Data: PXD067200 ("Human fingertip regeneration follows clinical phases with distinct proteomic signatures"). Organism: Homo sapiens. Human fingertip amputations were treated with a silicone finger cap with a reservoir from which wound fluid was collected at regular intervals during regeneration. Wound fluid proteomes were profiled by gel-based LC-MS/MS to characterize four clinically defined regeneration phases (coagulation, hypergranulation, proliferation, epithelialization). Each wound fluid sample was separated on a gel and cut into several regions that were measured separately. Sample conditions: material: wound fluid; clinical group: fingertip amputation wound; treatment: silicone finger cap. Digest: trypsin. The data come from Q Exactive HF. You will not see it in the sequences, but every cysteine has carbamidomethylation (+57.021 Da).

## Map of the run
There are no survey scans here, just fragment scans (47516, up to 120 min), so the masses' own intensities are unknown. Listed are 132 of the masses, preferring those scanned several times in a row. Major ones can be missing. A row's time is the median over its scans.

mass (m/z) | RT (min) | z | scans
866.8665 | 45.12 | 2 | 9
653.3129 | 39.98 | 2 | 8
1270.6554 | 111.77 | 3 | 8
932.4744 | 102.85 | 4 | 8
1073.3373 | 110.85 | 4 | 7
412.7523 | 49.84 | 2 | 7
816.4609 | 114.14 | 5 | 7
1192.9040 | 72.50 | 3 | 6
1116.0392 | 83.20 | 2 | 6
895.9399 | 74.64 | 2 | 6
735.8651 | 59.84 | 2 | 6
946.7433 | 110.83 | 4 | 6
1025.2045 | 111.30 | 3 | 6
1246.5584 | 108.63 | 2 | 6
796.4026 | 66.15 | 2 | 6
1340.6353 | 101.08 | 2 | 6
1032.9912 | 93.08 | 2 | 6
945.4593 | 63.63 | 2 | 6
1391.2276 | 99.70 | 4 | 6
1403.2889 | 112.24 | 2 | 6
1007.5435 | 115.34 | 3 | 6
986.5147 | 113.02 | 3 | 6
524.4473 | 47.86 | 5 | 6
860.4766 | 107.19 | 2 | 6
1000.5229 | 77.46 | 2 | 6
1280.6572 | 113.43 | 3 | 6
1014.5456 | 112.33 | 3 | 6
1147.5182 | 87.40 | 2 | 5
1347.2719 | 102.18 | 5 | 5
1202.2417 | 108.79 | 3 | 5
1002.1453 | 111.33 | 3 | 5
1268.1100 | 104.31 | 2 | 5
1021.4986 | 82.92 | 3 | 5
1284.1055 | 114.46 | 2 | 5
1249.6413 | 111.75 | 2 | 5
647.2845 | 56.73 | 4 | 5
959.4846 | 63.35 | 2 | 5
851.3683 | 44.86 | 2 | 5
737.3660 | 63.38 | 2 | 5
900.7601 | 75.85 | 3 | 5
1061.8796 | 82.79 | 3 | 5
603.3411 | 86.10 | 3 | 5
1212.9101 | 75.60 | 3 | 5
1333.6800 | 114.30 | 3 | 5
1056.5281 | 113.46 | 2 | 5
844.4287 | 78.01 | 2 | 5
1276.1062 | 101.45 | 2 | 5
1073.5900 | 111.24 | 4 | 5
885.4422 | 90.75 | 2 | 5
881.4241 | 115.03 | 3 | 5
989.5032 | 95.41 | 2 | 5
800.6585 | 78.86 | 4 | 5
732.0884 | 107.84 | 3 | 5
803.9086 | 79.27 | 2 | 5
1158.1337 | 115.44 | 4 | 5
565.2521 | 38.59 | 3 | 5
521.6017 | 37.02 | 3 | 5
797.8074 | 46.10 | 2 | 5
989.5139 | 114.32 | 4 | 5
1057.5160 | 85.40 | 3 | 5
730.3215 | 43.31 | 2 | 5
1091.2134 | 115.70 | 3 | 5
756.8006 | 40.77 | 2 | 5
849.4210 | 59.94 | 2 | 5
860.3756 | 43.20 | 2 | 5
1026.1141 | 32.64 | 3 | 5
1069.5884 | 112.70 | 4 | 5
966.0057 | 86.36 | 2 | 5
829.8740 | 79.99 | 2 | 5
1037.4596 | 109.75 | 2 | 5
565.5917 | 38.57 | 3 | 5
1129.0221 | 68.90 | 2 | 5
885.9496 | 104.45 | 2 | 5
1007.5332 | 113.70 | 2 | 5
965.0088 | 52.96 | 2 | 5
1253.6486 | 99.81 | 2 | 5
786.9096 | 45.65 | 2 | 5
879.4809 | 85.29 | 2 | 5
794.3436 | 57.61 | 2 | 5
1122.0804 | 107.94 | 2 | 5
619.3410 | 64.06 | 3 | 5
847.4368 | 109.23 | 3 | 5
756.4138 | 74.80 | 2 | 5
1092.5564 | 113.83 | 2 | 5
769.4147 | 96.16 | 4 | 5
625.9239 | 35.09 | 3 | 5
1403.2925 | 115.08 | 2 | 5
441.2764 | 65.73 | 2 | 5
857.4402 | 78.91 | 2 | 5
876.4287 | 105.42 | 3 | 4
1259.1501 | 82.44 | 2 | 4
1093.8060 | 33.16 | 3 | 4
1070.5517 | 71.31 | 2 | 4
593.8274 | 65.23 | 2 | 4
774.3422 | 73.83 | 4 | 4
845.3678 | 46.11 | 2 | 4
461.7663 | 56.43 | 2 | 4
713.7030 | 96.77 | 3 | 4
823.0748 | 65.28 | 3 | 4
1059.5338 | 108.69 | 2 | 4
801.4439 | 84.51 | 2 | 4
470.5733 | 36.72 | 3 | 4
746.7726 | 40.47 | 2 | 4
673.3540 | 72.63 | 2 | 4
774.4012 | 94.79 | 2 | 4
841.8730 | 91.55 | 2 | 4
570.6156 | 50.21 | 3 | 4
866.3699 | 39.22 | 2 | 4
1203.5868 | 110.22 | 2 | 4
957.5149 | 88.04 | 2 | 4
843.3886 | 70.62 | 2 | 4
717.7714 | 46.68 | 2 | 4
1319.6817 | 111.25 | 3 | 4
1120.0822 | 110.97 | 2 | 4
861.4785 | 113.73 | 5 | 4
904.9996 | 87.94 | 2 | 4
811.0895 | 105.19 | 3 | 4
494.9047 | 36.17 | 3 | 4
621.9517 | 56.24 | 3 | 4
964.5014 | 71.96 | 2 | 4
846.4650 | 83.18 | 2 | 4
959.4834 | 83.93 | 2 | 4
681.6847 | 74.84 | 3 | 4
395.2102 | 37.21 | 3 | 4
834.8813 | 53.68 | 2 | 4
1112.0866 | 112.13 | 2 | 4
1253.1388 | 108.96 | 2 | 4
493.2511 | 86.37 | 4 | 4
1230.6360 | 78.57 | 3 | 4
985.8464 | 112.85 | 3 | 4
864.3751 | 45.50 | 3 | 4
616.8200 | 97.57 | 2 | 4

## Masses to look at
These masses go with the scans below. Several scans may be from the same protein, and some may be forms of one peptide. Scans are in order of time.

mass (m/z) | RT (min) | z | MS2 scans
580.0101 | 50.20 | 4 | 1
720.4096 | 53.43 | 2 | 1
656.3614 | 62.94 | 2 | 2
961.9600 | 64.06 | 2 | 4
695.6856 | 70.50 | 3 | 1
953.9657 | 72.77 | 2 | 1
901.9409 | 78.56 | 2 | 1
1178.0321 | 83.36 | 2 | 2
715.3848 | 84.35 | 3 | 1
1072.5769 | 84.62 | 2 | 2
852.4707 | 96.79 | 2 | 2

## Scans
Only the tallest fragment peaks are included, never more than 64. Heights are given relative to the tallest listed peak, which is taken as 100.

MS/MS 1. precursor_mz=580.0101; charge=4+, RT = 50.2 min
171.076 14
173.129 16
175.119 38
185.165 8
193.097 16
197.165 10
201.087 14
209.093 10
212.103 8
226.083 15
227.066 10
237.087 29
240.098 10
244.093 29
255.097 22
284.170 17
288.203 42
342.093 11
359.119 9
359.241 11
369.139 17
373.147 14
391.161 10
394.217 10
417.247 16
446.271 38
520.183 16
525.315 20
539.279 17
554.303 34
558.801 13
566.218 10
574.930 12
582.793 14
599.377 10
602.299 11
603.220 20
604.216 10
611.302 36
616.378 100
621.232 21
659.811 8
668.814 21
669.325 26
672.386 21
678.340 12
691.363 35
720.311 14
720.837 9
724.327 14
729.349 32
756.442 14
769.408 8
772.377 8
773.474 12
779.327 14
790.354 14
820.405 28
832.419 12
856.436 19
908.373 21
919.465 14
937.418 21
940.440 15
Rank 1: ENFM[Oxidation]TVDQDGSGTVEHHELR [99%]
Protein: Grancalcin (GCA, P28676)
Identified fragments: 175.119: y1, 226.083: b2-H2O, 227.066: b2-NH3, 244.093: b2, 288.203: y2, 359.119: DQD internal, 373.147: b3-H2O, 391.161: b3, 417.247: y3, 520.183: b4-H2O, 539.279: y9++, 554.303: y4, 582.793: y10++, 602.299: y11-H2O++, 611.302: y11++, 621.232: b5-H2O, 659.811: y12-H2O++, 668.814: y12++, 691.363: y5, 724.327: y13-NH3++, 790.354: y14++, 820.405: y6, 919.465: y7

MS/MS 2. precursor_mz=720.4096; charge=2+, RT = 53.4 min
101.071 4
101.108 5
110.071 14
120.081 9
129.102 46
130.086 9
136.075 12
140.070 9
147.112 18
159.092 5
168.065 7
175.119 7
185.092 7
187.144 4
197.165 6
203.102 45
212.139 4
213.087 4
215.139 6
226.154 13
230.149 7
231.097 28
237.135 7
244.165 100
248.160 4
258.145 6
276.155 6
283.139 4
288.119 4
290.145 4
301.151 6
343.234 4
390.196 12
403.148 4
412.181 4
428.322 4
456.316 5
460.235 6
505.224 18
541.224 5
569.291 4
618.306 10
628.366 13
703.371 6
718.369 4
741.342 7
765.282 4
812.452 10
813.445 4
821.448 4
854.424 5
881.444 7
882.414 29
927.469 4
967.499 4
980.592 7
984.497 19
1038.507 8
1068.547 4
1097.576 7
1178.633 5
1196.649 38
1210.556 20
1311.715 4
Rank 1: KTLLGDGPVVTDPK [99%]
Protein: Rho GDP-dissociation inhibitor 2 (ARHGDIB, P52566)
Identified fragments: 101.108: a1, 129.102: y1-H2O, 130.086: y1-NH3, 147.112: y1, 212.139: b2-H2O, 226.154: y2-H2O, 230.149: b2, 244.165: y2, 343.234: b3, 428.322: a4, 456.316: b4, 460.235: y4, 628.366: b6, 812.452: y8, 927.469: y9, 984.497: y10, 1097.576: y11, 1178.633: b12-H2O, 1196.649: b12, 1311.715: y13

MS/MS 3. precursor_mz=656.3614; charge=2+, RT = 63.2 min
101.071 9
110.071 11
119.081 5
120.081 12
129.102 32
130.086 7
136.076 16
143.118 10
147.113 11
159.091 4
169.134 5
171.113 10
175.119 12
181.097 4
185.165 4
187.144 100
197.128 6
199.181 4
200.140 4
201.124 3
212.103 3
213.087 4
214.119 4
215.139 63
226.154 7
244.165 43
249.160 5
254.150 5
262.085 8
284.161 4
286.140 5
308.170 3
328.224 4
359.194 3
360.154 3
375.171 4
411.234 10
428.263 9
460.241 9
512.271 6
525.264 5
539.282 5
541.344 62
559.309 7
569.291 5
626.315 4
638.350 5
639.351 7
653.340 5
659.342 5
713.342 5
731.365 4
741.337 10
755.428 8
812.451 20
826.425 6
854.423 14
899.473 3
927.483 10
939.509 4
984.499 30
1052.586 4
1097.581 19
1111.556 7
Relative to scan 2, this peptide measures about 128.10 Da lighter. The peaks in common include that scan's y1, y2, y4, y8, y9, y10 and y11. Moved by the same mass: that scan's b3 to 215.139 (b2 here), b4 to 328.224 (b3 here).
Rank 1: TLLGDGPVVTDPK [99%]
Protein: Rho GDP-dissociation inhibitor 2 (ARHGDIB, P52566)
Identified fragments: 129.102: y1-H2O, 130.086: y1-NH3, 143.118: LG-CO internal, 147.113: y1, 171.113: LG internal, 187.144: a2, 197.128: b2-H2O, 201.124: VT internal, 213.087: DP internal, 215.139: b2, 226.154: y2-H2O, 244.165: y2, 254.150: GPV internal, 286.140: LGD internal, 328.224: b3, 359.194: y3, 460.241: y4, 512.271: PVVTD internal, 539.282: b6-H2O, 559.309: y5, 755.428: y7, 812.451: y8, 927.483: y9, 984.499: y10, 1097.581: y11

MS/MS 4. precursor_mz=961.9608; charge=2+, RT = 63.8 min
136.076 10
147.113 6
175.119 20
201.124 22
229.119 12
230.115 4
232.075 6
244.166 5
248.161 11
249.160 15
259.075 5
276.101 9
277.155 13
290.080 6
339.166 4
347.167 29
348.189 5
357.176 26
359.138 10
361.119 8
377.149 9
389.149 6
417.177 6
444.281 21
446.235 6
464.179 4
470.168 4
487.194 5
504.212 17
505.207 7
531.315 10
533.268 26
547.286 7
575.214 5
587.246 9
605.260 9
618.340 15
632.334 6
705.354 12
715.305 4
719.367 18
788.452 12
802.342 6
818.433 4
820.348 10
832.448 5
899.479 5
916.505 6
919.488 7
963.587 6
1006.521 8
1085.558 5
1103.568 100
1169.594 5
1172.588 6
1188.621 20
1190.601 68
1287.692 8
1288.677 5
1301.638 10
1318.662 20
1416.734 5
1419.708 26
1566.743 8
Rank 1: DIQM[Oxidation]TQTPSSLSASLGDR [98%]
Identified fragments: 175.119: y1, 201.124: a2, 229.119: b2, 230.115: TQ internal, 276.101: QM[Oxidation] internal, 339.166: b3-H2O, 347.167: y3, 357.176: b3, 359.138: QM[Oxidation]T-H2O internal, 377.149: QM[Oxidation]T internal, 504.212: b4, 505.207: QM[Oxidation]TQ internal, 547.286: y5, 587.246: b5-H2O, 605.260: b5, 705.354: y7, 715.305: b6-H2O, 818.433: y8, 1172.588: y12-H2O, 1190.601: y12, 1301.638: y13-NH3, 1318.662: y13, 1419.708: y14, 1566.743: y15

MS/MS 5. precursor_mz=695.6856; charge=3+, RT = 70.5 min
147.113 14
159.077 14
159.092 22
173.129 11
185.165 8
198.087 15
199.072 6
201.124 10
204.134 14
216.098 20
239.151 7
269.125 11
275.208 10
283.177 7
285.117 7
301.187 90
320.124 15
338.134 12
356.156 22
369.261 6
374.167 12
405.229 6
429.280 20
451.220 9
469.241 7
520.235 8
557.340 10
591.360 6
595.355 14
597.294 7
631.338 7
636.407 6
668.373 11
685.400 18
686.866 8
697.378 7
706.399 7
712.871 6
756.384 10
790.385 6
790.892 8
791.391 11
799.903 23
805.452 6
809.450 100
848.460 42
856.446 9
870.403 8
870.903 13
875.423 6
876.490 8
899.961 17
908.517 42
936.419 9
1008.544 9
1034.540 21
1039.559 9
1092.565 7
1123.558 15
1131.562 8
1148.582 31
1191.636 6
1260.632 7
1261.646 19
Rank 1: ASQSISSYLNWYQQKPGK [99%]
Protein: Immunoglobulin kappa variable 1-39 (IGKV1-39, P01597)
Identified fragments: 147.113: y1, 159.077: b2, 159.092: immonium W, 173.129: SI-CO internal, 198.087: SQ-H2O internal, 201.124: SI internal, 204.134: y2, 216.098: SQ internal, 269.125: b3-H2O, 283.177: y3-H2O, 301.187: y3, 320.124: SSY-H2O internal, 338.134: SSY internal, 356.156: b4-H2O, 374.167: b4, 429.280: y4, 451.220: ISSY internal, 469.241: b5-H2O, 557.340: y5, 631.338: y10++, 668.373: y6-NH3, 685.400: y6, 712.871: y11++, 756.384: y12++, 790.892: y13-H2O++, 791.391: y13-NH3++, 799.903: y13++, 848.460: y7, 856.446: y14++, 899.961: y15++, 1034.540: y8, 1131.562: y9-NH3, 1148.582: y9

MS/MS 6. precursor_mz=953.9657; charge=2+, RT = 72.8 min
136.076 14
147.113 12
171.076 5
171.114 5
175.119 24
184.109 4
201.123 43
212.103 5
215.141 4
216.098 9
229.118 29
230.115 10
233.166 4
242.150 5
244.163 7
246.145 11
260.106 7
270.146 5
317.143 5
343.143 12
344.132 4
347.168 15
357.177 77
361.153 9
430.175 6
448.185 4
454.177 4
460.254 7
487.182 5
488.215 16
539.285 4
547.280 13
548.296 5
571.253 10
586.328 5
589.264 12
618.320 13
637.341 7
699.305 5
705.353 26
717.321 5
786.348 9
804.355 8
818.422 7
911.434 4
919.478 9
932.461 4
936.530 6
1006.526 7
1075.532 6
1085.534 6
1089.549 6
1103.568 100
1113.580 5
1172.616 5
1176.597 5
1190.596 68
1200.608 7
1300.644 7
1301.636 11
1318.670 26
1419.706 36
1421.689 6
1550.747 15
Against scan 4, this peptide measures about 15.99 Da lighter. Recurring here: scan 4's y1, y3, y5, y7, y8, y12, y13 and y14. Moved by the same mass: scan 4's b4 to 488.215, b5 to 589.264, y15 to 1550.747.
Rank 1: DIQMTQTPSSLSASLGDR [99%]
Identified fragments: 171.114: LG internal, 175.119: y1, 201.123: a2, 212.103: TQ-H2O internal, 229.118: b2, 230.115: TQ internal, 242.150: IQ internal, 260.106: QM internal, 343.143: QMT-H2O internal, 347.168: y3, 357.177: b3, 361.153: QMT internal, 460.254: y4, 488.215: b4, 547.280: y5, 571.253: b5-H2O, 589.264: b5, 618.320: y6, 699.305: b6-H2O, 705.353: y7, 717.321: b6, 818.422: y8, 1089.549: y11, 1190.596: y12, 1300.644: y13-H2O, 1301.636: y13-NH3, 1318.670: y13, 1419.706: y14, 1550.747: y15

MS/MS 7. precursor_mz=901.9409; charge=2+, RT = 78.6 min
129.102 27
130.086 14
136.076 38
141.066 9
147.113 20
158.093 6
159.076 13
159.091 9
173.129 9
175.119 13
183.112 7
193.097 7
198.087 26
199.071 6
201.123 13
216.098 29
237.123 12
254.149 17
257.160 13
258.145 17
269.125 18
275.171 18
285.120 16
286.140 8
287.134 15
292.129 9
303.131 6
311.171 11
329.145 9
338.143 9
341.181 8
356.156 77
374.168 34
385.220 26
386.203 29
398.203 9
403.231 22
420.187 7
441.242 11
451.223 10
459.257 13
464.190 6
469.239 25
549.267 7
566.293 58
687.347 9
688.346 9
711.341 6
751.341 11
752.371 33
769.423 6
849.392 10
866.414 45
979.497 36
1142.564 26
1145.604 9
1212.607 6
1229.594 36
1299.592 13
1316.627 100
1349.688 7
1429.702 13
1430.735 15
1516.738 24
Against scan 5, this peptide measures about 282.17 Da lighter. Recurring here: that scan's b2, b4 and y1. Shifted by that mass: that scan's y5 to 275.171 (y2 here), y6 to 403.231 (y3 here), y7 to 566.293 (y4 here), y8 to 752.371 (y5 here), y9 to 866.414 (y6 here).
Rank 1: ASQSISSYLNWYQQK [99%]
Protein: Immunoglobulin kappa variable 1-39 (IGKV1-39, P01597)
Identified fragments: 129.102: y1-H2O, 130.086: y1-NH3, 136.076: immonium Y, 141.066: b2-H2O, 147.113: y1, 159.076: b2, 159.091: immonium W, 173.129: SI-CO internal, 183.112: SI-H2O internal, 198.087: SQ-H2O internal, 201.123: SI internal, 216.098: SQ internal, 257.160: y2-H2O, 258.145: y2-NH3, 269.125: b3-H2O, 275.171: y2, 285.120: SQS-H2O internal, 287.134: b3, 292.129: YQ internal, 303.131: SQS internal, 356.156: b4-H2O, 374.168: b4, 385.220: y3-H2O, 386.203: y3-NH3, 403.231: y3, 420.187: YQQ internal, 464.190: NWY internal, 469.239: b5-H2O, 549.267: y4-NH3, 566.293: y4, 752.371: y5, 849.392: y6-NH3, 866.414: y6, 979.497: y7, 1142.564: y8, 1229.594: y9, 1299.592: y10-NH3, 1316.627: y10, 1429.702: y11, 1516.738: y12

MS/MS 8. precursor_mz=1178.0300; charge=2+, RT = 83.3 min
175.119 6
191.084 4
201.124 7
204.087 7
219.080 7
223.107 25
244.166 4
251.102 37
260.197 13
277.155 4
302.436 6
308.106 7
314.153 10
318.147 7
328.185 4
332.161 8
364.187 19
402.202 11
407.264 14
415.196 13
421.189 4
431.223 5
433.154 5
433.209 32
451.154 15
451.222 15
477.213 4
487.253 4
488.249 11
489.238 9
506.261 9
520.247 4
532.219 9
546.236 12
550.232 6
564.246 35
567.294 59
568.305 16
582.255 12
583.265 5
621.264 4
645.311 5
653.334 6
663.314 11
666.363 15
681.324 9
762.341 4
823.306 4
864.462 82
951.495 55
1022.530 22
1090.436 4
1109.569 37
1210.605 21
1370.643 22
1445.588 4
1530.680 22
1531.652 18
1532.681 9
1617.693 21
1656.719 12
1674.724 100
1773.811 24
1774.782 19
Rank 1: SYLSMVGSCCTSASPTVCFLK [99%]
Protein: Vitamin D-binding protein (GC, P02774)
Identified fragments: 191.084: SM-CO internal, 201.124: LS internal, 219.080: SM internal, 223.107: a2, 251.102: b2, 260.197: y2, 277.155: YL internal, 308.106: CF internal, 314.153: LSM-H2O internal, 318.147: SMV internal, 332.161: LSM internal, 364.187: b3, 407.264: y3, 421.189: CFL internal, 433.209: b4-H2O, 451.222: b4, 564.246: b5-H2O, 567.294: y4, 582.255: b5, 653.334: a6, 663.314: b6-H2O, 666.363: y5, 681.324: b6, 864.462: y7, 951.495: y8, 1022.530: y9, 1109.569: y10, 1210.605: y11, 1370.643: y12, 1530.680: y13, 1617.693: y14, 1656.719: y15-H2O, 1674.724: y15, 1773.811: y16

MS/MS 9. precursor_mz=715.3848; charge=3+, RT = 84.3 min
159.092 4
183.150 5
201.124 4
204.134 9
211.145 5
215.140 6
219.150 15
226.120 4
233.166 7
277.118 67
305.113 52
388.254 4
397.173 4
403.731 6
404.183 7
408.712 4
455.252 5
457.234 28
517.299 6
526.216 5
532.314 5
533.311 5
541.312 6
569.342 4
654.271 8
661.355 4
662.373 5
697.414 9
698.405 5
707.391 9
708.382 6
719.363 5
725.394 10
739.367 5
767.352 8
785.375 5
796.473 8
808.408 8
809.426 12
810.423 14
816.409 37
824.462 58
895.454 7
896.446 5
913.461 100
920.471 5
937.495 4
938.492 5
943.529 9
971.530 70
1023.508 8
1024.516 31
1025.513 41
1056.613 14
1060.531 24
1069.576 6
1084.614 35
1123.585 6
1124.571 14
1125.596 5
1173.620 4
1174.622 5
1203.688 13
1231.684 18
Rank 1: [Acetyl]-RTVAAPSVFIFPPSDEQLK [99%]
Protein: Immunoglobulin kappa constant (IGKC, P01834)
Identified fragments: 201.124: TV internal, 388.254: y3, 397.173: PPSD internal, 403.731: b8-H2O++, 408.712: y7++, 457.234: y8++, 517.299: y4, 526.216: PPSDE internal, 541.312: b5, 654.271: PPSDEQ internal, 707.391: b7-H2O, 719.363: y6, 725.394: b7, 816.409: y7, 824.462: b8, 895.454: y8-H2O, 913.461: y8, 971.530: b9, 1056.613: a10, 1060.531: y9, 1084.614: b10, 1173.620: y10, 1174.622: y10 isotope, 1203.688: a11, 1231.684: b11

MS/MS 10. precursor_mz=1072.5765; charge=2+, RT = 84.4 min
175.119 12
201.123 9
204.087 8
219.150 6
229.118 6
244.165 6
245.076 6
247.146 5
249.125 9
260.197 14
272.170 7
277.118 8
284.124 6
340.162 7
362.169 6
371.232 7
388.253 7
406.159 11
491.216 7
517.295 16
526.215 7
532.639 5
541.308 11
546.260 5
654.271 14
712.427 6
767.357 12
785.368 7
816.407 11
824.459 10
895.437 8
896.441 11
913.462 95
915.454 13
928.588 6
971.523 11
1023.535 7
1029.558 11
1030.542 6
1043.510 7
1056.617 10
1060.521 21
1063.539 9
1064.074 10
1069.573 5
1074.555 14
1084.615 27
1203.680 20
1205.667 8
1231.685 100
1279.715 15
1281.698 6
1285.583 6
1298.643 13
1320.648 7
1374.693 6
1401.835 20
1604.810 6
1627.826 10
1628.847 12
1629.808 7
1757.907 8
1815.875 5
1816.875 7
Same neutral mass as scan 9, at another charge and at about the same time. Shared peaks include that scan's b9, b10, b11, y3, y4, y7, y8 and y9.
Rank 1: [Acetyl]-RTVAAPSVFIFPPSDEQLK [99%]
Protein: Immunoglobulin kappa constant (IGKC, P01834)
Identified fragments: 201.123: TV internal, 219.150: VF-CO internal, 245.076: DE internal, 247.146: VF internal, 260.197: y2, 272.170: a2, 371.232: y3-NH3, 388.253: y3, 517.295: y4, 526.215: PPSDE internal, 541.308: b5, 654.271: PPSDEQ internal, 816.407: y7, 824.459: b8, 895.437: y8-H2O, 896.441: y8-NH3, 913.462: y8, 971.523: b9, 1043.510: y9-NH3, 1056.617: a10, 1060.521: y9, 1064.074: precursor-NH3++, 1084.615: b10, 1203.680: a11, 1231.685: b11, 1627.826: b15

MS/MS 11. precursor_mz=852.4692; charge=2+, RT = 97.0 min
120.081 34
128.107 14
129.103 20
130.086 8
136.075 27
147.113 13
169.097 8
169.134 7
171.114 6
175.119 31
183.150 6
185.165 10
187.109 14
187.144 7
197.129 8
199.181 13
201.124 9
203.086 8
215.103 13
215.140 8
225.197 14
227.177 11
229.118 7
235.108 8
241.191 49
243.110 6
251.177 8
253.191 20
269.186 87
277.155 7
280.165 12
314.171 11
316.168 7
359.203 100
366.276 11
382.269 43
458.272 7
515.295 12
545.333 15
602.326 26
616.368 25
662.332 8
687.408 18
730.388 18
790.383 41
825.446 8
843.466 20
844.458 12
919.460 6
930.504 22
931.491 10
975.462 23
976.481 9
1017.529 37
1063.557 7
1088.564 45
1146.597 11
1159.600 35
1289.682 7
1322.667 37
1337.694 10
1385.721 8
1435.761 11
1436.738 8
Rank 1: [Acetyl]-LLIYAASSLQSGVPSR [85%]
Protein: Immunoglobulin kappa variable 1-39 (IGKV1-39, P01597) (or a close relative)
Identified fragments: 128.107: a1, 136.075: immonium Y, 169.134: VP-CO internal, 175.119: y1, 197.129: VP internal, 199.181: LI-CO internal, 201.124: SL internal, 227.177: LI internal, 235.108: YA internal, 241.191: a2, 251.177: b2-H2O, 269.186: b2, 277.155: IY internal, 359.203: y3, 382.269: b3, 458.272: y4, 515.295: y5, 545.333: b4, 602.326: y6, 616.368: b5, 687.408: b6, 730.388: y7, 843.466: y8, 930.504: y9, 1017.529: y10, 1088.564: y11, 1159.600: y12, 1322.667: y13, 1435.761: y14

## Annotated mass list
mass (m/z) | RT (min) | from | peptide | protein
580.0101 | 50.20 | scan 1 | ENFM[Oxidation]TVDQDGSGTVEHHELR | GCA
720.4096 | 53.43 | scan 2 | KTLLGDGPVVTDPK | ARHGDIB
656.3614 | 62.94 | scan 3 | TLLGDGPVVTDPK | ARHGDIB
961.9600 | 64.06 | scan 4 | DIQM[Oxidation]TQTPSSLSASLGDR | -
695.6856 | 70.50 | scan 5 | ASQSISSYLNWYQQKPGK | IGKV1-39
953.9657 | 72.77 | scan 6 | DIQMTQTPSSLSASLGDR | -
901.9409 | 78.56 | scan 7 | ASQSISSYLNWYQQK | IGKV1-39
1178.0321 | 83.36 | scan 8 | SYLSMVGSCCTSASPTVCFLK | GC
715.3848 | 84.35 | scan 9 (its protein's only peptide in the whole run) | [Acetyl]-RTVAAPSVFIFPPSDEQLK | IGKC (rests on one peptide)
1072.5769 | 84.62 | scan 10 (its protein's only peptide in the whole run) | [Acetyl]-RTVAAPSVFIFPPSDEQLK | IGKC (rests on one peptide)
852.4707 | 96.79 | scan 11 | [Acetyl]-LLIYAASSLQSGVPSR | IGKV1-39 (or a close relative)

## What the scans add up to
- Scans 2 and 3: 2 peptides of Rho GDP-dissociation inhibitor 2 (ARHGDIB, P52566). These scans cover residues 50-63 of its 201 residues.
- Scans 5, 7 and 11: 3 peptides of Immunoglobulin kappa variable 1-39 (IGKV1-39, P01597). These scans cover residues 47-64 and 68-83 of its 117 residues. 1 of the peptides could also come from a close relative.